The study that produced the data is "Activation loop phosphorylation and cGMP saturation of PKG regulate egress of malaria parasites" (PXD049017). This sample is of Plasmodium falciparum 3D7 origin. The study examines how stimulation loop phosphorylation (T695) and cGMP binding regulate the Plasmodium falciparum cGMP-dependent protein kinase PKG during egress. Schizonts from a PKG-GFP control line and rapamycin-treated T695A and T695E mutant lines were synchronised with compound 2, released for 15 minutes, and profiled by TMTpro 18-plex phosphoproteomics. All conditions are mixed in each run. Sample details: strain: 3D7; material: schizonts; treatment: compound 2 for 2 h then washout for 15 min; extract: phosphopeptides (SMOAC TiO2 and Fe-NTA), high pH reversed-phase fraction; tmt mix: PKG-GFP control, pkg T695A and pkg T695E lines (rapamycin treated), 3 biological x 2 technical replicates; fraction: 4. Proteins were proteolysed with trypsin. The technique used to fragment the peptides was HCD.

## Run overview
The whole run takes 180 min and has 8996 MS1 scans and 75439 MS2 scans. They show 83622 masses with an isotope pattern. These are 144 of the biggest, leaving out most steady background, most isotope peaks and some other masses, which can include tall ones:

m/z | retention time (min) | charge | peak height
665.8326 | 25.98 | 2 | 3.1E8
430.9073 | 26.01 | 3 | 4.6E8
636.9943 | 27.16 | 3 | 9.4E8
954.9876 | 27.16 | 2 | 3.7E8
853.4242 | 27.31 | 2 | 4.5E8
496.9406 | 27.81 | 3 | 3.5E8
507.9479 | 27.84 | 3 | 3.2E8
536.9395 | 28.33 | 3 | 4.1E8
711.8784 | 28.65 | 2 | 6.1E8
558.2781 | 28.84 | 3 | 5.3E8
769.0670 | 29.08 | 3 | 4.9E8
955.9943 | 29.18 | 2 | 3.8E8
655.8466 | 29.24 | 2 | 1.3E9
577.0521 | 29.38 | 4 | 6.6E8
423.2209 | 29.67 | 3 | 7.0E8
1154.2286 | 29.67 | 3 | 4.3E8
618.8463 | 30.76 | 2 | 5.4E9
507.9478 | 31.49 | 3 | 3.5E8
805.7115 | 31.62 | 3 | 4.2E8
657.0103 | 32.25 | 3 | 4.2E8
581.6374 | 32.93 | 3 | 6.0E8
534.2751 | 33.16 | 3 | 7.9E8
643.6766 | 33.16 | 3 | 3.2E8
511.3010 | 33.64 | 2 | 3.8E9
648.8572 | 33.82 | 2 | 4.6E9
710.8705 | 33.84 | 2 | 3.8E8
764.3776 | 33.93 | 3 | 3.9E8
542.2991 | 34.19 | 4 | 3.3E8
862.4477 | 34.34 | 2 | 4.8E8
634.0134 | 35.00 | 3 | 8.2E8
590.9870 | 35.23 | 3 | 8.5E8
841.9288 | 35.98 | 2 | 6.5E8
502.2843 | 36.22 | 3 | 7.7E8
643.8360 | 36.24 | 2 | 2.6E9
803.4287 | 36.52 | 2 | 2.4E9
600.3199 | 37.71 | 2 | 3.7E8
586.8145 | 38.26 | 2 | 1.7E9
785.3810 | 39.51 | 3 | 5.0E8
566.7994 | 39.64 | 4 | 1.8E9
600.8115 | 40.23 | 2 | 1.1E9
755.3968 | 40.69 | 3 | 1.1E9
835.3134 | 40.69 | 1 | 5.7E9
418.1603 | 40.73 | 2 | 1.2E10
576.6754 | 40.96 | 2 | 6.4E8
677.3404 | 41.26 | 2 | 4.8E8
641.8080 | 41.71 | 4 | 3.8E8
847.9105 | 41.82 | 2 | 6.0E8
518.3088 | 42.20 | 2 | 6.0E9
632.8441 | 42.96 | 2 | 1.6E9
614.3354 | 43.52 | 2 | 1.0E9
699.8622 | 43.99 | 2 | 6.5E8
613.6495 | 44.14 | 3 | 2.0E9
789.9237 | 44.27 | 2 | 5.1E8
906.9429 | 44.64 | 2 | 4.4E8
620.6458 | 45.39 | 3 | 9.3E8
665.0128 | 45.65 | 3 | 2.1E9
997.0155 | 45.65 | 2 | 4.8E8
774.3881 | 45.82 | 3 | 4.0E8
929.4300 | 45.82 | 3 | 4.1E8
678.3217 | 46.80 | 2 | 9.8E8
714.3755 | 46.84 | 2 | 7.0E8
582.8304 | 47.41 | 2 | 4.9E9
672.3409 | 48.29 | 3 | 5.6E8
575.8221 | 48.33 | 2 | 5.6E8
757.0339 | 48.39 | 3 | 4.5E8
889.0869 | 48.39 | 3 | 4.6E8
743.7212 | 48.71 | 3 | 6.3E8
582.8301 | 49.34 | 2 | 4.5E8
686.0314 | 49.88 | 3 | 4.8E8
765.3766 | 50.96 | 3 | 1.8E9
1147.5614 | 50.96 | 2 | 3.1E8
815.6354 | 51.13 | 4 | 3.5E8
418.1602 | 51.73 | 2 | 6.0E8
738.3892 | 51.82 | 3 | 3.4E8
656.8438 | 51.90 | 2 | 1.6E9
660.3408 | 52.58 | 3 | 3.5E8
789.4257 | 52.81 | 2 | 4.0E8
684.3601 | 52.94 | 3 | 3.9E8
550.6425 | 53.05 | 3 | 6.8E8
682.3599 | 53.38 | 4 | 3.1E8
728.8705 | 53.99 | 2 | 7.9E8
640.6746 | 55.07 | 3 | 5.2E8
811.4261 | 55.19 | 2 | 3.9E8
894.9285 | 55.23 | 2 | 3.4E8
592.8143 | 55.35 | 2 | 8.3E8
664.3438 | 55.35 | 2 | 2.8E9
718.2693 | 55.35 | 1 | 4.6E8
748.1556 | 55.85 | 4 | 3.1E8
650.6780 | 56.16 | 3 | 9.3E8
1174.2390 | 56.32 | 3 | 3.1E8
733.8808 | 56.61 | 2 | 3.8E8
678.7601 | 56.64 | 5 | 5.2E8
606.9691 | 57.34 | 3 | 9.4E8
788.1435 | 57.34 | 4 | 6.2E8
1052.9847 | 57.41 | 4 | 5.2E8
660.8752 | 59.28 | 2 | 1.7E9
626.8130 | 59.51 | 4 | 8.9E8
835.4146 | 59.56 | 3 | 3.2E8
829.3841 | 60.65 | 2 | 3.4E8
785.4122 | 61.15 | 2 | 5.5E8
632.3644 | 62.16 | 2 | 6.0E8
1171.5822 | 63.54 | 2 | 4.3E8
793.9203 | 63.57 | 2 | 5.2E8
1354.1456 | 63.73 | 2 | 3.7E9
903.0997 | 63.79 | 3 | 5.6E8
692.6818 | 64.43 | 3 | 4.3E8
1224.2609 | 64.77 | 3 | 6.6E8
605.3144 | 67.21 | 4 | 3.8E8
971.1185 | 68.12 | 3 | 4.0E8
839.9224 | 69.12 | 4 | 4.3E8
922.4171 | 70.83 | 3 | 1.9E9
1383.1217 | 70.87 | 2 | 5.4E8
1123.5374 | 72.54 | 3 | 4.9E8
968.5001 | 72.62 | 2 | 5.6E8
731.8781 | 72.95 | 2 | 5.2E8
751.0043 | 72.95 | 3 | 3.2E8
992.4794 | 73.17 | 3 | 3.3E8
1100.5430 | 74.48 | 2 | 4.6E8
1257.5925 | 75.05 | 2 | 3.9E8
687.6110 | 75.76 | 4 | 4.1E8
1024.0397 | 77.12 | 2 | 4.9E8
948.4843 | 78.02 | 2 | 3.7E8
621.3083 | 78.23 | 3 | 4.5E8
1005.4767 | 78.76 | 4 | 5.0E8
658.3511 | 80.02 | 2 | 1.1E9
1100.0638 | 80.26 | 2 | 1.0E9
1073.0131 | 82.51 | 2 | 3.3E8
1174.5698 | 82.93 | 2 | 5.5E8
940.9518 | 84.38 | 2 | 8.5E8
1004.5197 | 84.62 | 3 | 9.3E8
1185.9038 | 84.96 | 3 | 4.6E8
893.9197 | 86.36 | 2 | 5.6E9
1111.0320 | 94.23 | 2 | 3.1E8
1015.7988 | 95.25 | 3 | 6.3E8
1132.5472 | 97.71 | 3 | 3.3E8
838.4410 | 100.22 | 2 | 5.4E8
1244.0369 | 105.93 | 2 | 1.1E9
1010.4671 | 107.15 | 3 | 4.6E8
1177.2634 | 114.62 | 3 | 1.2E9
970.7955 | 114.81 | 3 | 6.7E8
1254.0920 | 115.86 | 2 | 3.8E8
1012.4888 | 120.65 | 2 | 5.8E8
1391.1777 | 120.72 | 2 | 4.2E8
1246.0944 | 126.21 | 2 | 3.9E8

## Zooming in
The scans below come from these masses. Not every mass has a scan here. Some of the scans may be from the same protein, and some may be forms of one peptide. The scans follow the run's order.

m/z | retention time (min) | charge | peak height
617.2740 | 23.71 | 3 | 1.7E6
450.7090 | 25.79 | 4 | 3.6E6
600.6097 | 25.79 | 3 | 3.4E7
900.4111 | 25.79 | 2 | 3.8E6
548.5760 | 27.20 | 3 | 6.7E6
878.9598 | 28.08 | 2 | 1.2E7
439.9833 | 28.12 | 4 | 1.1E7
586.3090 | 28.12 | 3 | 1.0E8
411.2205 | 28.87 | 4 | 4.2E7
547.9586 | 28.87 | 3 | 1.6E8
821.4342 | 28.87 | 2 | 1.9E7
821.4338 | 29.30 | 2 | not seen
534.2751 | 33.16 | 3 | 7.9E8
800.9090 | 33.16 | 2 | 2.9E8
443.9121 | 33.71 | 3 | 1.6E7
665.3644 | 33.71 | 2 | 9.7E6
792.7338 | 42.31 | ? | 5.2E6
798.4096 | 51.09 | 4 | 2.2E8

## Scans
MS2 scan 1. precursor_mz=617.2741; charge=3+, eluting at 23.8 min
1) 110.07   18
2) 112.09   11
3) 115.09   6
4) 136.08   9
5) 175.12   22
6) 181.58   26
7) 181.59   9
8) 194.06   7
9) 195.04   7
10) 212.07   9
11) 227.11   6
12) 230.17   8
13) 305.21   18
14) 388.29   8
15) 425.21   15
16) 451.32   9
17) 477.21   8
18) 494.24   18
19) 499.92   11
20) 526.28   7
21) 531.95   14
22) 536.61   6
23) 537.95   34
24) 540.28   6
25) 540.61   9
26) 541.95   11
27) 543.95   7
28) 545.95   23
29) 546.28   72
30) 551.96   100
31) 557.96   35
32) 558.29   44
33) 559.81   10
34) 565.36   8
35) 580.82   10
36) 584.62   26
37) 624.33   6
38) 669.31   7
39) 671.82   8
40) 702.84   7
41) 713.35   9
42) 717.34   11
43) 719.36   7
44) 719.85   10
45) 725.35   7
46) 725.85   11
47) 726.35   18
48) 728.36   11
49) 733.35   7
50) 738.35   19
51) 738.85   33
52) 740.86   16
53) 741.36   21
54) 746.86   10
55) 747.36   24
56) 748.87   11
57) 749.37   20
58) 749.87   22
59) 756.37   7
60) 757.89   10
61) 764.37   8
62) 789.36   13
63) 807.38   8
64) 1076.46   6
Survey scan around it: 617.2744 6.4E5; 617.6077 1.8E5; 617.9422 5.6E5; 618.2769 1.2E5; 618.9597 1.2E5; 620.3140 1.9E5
Candidate peptides: unknown

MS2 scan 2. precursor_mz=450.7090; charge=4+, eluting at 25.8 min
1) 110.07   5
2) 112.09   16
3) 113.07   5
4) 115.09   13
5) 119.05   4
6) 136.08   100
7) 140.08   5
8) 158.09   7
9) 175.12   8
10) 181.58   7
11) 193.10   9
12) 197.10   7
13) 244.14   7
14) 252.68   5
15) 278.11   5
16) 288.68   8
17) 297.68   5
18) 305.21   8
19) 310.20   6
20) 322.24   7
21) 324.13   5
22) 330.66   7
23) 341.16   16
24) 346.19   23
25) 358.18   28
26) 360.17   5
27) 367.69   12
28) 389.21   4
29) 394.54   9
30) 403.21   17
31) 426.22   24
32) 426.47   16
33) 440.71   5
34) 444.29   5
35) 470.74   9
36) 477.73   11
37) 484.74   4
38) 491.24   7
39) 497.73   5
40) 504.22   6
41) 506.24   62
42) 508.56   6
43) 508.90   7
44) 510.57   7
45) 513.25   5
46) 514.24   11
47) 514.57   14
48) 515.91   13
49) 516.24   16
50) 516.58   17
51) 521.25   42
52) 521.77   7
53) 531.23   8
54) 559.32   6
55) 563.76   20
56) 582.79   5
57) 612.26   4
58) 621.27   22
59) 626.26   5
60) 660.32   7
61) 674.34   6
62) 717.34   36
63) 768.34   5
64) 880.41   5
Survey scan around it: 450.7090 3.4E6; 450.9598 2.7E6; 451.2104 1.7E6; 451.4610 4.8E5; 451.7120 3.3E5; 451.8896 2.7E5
Candidate peptides: {"[+304.2071]-RDDGGYGRYNS[+79.9663]R": 0.99}
Identified fragments:
immonium Y 136.08
y9-H3PO4++ 506.24
y4-H3PO4 521.25
y3-H3PO4 358.18
p-H3PO4++++ 426.22
b3++ 346.19
y11-H3PO4++ 621.27
y10-H3PO4++ 563.76
b5++ 403.21
p-H3PO4++++ isotope 426.47
immonium R-NH3 112.09
y6-H3PO4++ 367.69
y8-H3PO4++ 477.73
b8+++ 394.54
intact tag 305.21
y1 175.12
b2++ 288.68
y2-H3PO4 244.14
y1-NH3 158.09
internal GRYN 491.24
b3-NH3 674.34
b2-NH3 559.32
b8-NH3++ 582.79
internal YN 278.11
b7++ 513.25
b6++ 484.74

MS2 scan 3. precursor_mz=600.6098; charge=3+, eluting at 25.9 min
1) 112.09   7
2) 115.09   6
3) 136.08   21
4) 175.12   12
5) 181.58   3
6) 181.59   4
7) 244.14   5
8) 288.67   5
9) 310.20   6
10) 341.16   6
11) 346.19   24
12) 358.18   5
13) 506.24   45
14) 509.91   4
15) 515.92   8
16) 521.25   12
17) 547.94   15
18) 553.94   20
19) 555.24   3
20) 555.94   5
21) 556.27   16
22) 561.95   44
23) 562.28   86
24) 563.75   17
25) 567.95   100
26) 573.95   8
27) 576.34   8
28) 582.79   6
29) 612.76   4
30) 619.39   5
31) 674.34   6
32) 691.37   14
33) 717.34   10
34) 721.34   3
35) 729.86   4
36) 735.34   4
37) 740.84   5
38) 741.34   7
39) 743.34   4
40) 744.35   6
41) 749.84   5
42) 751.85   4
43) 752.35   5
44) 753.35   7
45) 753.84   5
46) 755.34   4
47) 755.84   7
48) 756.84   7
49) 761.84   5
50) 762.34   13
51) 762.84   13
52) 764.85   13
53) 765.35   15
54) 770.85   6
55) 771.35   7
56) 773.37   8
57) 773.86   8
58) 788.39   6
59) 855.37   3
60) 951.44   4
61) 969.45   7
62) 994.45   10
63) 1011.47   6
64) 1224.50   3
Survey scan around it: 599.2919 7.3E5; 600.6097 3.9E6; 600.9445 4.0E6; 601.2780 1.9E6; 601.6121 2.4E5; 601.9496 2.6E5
The same neutral mass as scan 2, in a different charge state and at about the same time. The peaks in common include that scan's b2++, b3++ and y1.
Candidate peptides: {"[+304.2071]-RDDGGYGRYNS[+79.9663]R": 0.99}
Identified fragments:
p-H3PO4+++ 567.95
y9-H3PO4++ 506.24
b3++ 346.19
immonium Y 136.08
y10-H3PO4++ 563.75
b3 691.37
y4-H3PO4 521.25
y1 175.12
b2 576.34
immonium R-NH3 112.09
b3-NH3 674.34
y9-H3PO4 1011.47
b5-NH3 788.39
b8-NH3++ 582.79
y2-H3PO4 244.14
y3-H3PO4 358.18
b2++ 288.67
b10++ 729.86
b6-NH3 951.44
b10-NH3++ 721.34

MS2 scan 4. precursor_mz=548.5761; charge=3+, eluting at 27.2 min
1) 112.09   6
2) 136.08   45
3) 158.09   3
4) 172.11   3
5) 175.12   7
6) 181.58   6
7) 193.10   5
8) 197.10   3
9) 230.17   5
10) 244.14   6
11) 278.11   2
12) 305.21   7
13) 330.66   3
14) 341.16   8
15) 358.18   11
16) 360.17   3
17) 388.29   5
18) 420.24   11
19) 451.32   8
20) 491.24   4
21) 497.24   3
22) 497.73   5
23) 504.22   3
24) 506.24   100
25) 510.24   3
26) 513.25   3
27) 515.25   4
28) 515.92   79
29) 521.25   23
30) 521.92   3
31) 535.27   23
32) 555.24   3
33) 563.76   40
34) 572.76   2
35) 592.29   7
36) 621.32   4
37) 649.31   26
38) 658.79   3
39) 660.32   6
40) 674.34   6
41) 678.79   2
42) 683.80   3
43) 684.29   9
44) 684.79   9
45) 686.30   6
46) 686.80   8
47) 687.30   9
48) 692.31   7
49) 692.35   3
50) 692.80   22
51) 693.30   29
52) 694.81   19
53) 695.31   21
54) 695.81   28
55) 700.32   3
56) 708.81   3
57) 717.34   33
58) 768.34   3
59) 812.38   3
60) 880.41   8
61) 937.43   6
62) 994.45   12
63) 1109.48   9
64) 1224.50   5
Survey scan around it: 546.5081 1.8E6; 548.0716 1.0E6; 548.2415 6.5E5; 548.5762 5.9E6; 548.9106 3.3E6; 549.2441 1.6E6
Relative to scan 3, this peptide measures about 156.10 Da lighter. Shared peaks include scan 3's y1. Moved by the same mass: scan 3's b2 to 420.24 (b1 here), b3 to 535.27 (b2 here).
Candidate peptides: {"[+304.2071]-DDGGYGRYNS[+79.9663]R": 0.99}
Identified fragments:
y9-H3PO4++ 506.24
p-H3PO4+++ 515.92
immonium Y 136.08
y10-H3PO4++ 563.76
b4 649.31
y4-H3PO4 521.25
b2 535.27
b1 420.24
y3-H3PO4 358.18
y1 175.12
intact tag 305.21
b3 592.29
y2-H3PO4 244.14
immonium R-NH3 112.09
a4 621.32
internal GRYN 491.24
b7++ 513.25
y1-NH3 158.09
b5 812.38
internal YN 278.11

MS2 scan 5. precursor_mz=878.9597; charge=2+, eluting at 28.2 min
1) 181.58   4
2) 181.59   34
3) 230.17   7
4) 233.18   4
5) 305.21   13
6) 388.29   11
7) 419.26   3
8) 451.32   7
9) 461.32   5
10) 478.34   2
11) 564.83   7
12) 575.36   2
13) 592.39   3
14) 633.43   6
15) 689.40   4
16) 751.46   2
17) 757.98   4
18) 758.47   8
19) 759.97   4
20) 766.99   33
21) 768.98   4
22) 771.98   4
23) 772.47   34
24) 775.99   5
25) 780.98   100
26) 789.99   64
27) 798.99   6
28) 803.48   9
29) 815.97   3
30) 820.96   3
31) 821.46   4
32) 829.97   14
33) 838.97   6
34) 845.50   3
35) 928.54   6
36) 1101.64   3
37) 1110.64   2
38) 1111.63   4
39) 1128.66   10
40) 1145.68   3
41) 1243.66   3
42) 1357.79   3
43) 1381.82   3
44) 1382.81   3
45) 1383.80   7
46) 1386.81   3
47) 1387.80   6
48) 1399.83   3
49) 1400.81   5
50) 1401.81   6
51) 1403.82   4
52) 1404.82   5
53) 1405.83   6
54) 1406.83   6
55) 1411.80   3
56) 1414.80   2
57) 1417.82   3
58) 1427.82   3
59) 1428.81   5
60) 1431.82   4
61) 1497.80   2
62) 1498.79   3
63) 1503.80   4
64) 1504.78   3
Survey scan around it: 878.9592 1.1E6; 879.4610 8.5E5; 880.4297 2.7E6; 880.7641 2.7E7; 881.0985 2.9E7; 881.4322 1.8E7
Candidate peptides: {"[+304.2071]-RNNRT[+79.9663]IS[+79.9663]K[+304.2071]": 0.90}
Identified fragments:
p-H3PO4++ 829.97
intact tag 305.21
y1 451.32
b5-H3PO4 928.54
y3-H3PO4 633.43
b1 461.32
b3 689.40
b4 845.50
b2 575.36

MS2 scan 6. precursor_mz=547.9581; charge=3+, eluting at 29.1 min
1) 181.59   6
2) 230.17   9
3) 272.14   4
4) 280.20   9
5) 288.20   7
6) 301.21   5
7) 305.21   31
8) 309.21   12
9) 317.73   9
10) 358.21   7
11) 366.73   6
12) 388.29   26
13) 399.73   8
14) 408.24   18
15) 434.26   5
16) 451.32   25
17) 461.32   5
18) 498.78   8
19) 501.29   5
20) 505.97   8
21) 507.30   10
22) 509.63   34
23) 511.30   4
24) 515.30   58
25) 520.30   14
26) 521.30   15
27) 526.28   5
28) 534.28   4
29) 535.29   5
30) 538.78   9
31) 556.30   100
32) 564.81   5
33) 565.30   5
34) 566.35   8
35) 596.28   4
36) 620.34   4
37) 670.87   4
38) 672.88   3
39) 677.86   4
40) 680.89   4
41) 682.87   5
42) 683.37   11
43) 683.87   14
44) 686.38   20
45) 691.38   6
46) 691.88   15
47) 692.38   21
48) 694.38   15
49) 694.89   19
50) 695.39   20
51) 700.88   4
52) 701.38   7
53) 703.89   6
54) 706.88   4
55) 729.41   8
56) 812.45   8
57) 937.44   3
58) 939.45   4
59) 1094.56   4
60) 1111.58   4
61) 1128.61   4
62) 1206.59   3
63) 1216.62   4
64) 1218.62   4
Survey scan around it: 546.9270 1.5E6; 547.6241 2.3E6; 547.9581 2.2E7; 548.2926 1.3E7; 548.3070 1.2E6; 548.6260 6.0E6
Candidate peptides: {"[+304.2071]-RRDT[+79.9663]YDK[+304.2071]": 0.98}
Identified fragments:
p-H3PO4+++ 515.30
intact tag 305.21
y1 451.32
b4-H3PO4++ 408.24
b2++ 309.21
y3 729.41
y2 566.35
y4-H3PO4 812.45
b3-NH3++ 358.21
b3++ 366.73
b1 461.32
b6++ 596.28

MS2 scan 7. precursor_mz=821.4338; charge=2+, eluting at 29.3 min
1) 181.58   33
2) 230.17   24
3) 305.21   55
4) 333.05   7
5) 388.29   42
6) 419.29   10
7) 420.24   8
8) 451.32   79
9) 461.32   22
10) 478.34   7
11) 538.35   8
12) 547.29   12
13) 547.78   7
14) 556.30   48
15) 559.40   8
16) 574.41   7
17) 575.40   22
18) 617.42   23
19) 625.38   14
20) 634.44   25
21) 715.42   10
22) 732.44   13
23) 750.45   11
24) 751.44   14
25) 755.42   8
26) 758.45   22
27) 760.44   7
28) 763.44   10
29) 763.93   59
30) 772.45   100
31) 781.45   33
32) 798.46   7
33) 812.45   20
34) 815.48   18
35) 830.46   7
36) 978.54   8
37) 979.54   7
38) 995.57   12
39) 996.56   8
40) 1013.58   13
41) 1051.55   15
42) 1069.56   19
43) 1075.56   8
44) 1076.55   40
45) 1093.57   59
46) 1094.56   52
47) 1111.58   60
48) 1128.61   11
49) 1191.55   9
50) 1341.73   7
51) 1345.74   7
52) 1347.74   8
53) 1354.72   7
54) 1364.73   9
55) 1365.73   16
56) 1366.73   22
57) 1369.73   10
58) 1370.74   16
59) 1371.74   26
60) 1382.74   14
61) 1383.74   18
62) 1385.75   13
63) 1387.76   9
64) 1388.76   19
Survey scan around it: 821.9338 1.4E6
Candidate peptides: {"[+304.2071]-RRDT[+79.9663]YDK[+304.2071]": 0.99}
Identified fragments:
p-H3PO4++ 772.45
y1 451.32
b6-H3PO4 1093.57
intact tag 305.21
b2 617.42
b1 461.32
y4-H3PO4 812.45
b4-H3PO4 815.48
b3 732.44
b6-H3PO4++ 547.29
b3-NH3 715.42
b6 1191.55
b5-H3PO4 978.54

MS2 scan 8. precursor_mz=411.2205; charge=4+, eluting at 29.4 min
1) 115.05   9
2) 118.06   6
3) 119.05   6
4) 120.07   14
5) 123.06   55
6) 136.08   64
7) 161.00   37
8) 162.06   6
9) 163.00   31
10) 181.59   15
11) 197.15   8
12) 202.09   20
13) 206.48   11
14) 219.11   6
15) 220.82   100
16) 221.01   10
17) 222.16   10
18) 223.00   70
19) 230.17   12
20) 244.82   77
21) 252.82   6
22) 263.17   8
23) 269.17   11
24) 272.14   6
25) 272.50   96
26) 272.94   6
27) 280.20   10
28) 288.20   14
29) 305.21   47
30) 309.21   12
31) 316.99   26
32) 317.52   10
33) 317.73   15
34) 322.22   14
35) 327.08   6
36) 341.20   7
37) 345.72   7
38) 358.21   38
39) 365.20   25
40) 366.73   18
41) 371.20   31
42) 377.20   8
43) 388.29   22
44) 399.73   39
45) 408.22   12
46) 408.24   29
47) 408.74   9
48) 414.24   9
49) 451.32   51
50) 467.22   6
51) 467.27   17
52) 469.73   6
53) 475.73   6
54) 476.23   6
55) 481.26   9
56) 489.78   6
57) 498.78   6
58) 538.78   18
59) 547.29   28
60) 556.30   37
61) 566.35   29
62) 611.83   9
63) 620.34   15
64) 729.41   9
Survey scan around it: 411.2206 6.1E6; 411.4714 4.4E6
Same neutral mass as scan 6, at another charge and at about the same time. Shared peaks include that scan's b2++, b3++, y1, y2 and y3.
Candidate peptides: {"[+304.2071]-RRDT[+79.9663]YDK[+304.2071]": 0.95}
Identified fragments:
b3+++ 244.82
immonium Y 136.08
y1 451.32
intact tag 305.21
b3-NH3++ 358.21
y2 566.35
b4-H3PO4++ 408.24
b6-H3PO4++ 547.29
b3++ 366.73
b2++ 309.21
b2+++ 206.48
y3 729.41
b5-H3PO4++ 489.78

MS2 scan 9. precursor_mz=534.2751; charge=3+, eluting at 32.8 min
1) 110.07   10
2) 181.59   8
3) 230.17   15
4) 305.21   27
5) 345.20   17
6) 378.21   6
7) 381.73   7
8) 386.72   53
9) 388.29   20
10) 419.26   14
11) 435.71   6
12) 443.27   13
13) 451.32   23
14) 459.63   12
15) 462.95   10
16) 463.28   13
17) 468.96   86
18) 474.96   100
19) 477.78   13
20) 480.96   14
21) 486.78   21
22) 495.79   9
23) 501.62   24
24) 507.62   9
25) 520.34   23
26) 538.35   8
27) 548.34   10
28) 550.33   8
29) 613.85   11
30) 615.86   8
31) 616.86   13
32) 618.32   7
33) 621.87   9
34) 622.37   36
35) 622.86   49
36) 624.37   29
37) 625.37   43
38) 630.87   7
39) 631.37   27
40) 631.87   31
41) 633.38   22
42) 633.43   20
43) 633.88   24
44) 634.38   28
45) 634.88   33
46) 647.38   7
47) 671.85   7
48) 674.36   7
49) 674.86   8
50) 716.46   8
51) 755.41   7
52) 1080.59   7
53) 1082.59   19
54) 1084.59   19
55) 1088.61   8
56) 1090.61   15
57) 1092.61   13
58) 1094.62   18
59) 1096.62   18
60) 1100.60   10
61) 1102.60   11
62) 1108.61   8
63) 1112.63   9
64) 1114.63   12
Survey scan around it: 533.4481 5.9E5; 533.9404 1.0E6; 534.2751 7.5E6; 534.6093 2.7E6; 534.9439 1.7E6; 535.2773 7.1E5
Candidate peptides: {"[+304.2071]-NNRT[+79.9663]IS[+79.9663]K[+304.2071]": 0.99}
Identified fragments:
b4-H3PO4++ 386.72
intact tag 305.21
p-H3PO4+++ 501.62
y2-H3PO4 520.34
y1 451.32
y3-H3PO4 633.43
y6-H3PO4 1084.59
b3++ 345.20
b1 419.26
b5-H3PO4++ 443.27
y2 618.32
b4++ 435.71

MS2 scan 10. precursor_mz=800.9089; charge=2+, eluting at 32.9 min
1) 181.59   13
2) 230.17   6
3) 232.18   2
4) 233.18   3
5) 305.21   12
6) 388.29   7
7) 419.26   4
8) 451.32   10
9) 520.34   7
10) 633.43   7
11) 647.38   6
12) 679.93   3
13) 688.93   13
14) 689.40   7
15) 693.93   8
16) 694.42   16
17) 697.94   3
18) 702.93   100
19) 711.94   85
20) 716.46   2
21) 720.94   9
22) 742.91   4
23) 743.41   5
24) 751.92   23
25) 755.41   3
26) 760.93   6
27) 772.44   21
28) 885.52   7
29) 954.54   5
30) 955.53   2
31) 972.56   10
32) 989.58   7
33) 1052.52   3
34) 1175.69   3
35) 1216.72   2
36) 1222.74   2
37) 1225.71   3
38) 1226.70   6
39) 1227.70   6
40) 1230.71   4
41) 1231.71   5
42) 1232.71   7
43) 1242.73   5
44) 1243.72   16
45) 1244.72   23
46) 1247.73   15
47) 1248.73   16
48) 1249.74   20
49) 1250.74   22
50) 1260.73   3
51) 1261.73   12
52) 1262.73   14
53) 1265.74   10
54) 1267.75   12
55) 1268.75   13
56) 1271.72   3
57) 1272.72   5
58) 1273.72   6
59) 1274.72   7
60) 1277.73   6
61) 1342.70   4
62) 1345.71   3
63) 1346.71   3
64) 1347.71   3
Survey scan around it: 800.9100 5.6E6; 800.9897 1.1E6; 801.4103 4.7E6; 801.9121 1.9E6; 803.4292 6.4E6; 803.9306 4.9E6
Against scan 5, this peptide measures about 156.10 Da lighter. Shared peaks include scan 5's y1. Shifted by that mass: that scan's b2 to 419.26 (b1 here), b4 to 689.40 (b3 here).
Candidate peptides: {"[+304.2071]-NNRT[+79.9663]IS[+79.9663]K[+304.2071]": 0.90}
Identified fragments:
p-H3PO4++ 751.92
b4-H3PO4 772.44
intact tag 305.21
y1 451.32
y3-H3PO4 633.43
b5-H3PO4 885.52
b3 689.40
y2-H3PO4 520.34
b1 419.26
b6-H3PO4 1052.52

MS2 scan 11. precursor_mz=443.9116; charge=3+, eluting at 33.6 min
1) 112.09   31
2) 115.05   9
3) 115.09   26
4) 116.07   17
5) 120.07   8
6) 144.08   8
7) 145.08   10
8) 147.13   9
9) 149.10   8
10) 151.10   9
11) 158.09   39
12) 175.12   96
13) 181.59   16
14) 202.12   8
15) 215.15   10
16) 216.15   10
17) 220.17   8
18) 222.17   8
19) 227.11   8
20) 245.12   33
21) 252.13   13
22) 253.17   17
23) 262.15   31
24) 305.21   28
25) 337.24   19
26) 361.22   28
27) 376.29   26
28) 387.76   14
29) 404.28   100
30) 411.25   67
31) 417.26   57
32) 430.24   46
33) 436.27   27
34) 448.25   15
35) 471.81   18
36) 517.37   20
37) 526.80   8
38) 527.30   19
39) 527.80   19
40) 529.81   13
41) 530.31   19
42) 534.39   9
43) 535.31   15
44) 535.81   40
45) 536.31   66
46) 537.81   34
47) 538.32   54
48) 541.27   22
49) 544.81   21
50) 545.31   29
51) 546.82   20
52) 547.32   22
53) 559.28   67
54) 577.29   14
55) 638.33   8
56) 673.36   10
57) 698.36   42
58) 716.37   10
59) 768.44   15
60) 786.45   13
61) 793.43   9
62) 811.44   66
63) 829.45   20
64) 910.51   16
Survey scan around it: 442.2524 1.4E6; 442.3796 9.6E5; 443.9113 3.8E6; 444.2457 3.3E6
Candidate peptides: {"[+304.2071]-VIRES[+79.9663]VSR": 0.99}
Identified fragments:
b1 404.28
y1 175.12
p-H3PO4+++ 411.25
y5-H3PO4 559.28
y4-H3PO4 430.24
y1-NH3 158.09
y2-NH3 245.12
y2 262.15
immonium R-NH3 112.09
y3 361.22
intact tag 305.21
b5-H3PO4++ 436.27
a1 376.29
b2 517.37
b3++ 337.24

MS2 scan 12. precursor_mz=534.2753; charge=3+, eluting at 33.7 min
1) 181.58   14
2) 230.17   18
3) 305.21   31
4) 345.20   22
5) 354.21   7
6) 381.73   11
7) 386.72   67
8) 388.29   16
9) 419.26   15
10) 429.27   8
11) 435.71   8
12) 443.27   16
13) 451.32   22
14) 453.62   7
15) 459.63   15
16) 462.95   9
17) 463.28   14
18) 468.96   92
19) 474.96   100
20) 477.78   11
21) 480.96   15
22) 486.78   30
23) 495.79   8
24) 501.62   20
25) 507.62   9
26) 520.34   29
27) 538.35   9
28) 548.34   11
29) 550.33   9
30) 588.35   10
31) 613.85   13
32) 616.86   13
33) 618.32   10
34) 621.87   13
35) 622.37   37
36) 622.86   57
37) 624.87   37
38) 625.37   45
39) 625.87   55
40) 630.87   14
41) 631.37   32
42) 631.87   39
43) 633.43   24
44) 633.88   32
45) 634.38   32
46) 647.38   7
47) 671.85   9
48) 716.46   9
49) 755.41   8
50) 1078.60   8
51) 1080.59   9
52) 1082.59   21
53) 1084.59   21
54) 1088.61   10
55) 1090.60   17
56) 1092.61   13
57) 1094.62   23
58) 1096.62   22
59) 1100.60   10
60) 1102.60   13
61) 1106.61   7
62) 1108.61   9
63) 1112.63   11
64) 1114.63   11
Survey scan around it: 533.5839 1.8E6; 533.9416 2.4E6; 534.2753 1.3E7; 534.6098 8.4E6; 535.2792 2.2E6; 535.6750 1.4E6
Same precursor as scan 9. Recurring here: scan 9's b1, b3++, b4++, y1 and y2.
Candidate peptides: {"[+304.2071]-NNRT[+79.9663]IS[+79.9663]K[+304.2071]": 0.99}
Identified fragments:
b4-H3PO4++ 386.72
intact tag 305.21
y2-H3PO4 520.34
y3-H3PO4 633.43
y1 451.32
b3++ 345.20
y6-H3PO4 1084.59
p-H3PO4+++ 501.62
b5-H3PO4++ 443.27
b1 419.26
y2 618.32
b4++ 435.71

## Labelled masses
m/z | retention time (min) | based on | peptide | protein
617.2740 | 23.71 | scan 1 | no label | -
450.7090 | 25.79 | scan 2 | [+304.2071]-RDDGGYGRYNS[+79.9663]R | Serine/arginine-rich splicing factor 1 (Q8I3T5)
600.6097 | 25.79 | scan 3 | [+304.2071]-RDDGGYGRYNS[+79.9663]R | Serine/arginine-rich splicing factor 1 (Q8I3T5)
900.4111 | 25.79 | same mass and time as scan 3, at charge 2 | [+304.2071]-RDDGGYGRYNS[+79.9663]R | Serine/arginine-rich splicing factor 1 (Q8I3T5)
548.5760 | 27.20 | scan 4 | [+304.2071]-DDGGYGRYNS[+79.9663]R | Serine/arginine-rich splicing factor 1 (Q8I3T5)
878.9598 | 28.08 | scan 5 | [+304.2071]-RNNRT[+79.9663]IS[+79.9663]K[+304.2071] | Serine/arginine-rich splicing factor 1 (Q8I3T5)
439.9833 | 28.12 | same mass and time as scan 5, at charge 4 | [+304.2071]-RNNRT[+79.9663]IS[+79.9663]K[+304.2071] | Serine/arginine-rich splicing factor 1 (Q8I3T5)
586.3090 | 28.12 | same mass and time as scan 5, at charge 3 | [+304.2071]-RNNRT[+79.9663]IS[+79.9663]K[+304.2071] | Serine/arginine-rich splicing factor 1 (Q8I3T5)
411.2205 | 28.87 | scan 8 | [+304.2071]-RRDT[+79.9663]YDK[+304.2071] | Serine/arginine-rich splicing factor 1 (Q8I3T5)
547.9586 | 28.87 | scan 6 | [+304.2071]-RRDT[+79.9663]YDK[+304.2071] | Serine/arginine-rich splicing factor 1 (Q8I3T5)
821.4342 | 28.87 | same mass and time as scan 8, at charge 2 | [+304.2071]-RRDT[+79.9663]YDK[+304.2071] | Serine/arginine-rich splicing factor 1 (Q8I3T5)
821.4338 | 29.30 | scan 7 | [+304.2071]-RRDT[+79.9663]YDK[+304.2071] | Serine/arginine-rich splicing factor 1 (Q8I3T5)
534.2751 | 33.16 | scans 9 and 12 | [+304.2071]-NNRT[+79.9663]IS[+79.9663]K[+304.2071] | Serine/arginine-rich splicing factor 1 (Q8I3T5)
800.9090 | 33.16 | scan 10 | [+304.2071]-NNRT[+79.9663]IS[+79.9663]K[+304.2071] | Serine/arginine-rich splicing factor 1 (Q8I3T5)
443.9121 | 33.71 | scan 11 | [+304.2071]-VIRES[+79.9663]VSR | Serine/arginine-rich splicing factor 1 (Q8I3T5)
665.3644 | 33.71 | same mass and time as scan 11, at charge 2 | [+304.2071]-VIRES[+79.9663]VSR | Serine/arginine-rich splicing factor 1 (Q8I3T5)
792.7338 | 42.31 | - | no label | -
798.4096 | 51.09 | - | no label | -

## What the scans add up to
- Scans 2, 3, 4, 5, 6, 7, 8, 9, 10, 11 and 12: 6 peptides of Serine/arginine-rich splicing factor 1 (PF3D7_0517300, Q8I3T5). These scans cover residues 2-9, 191-202, 250-256 and 271-278 of its 298 residues.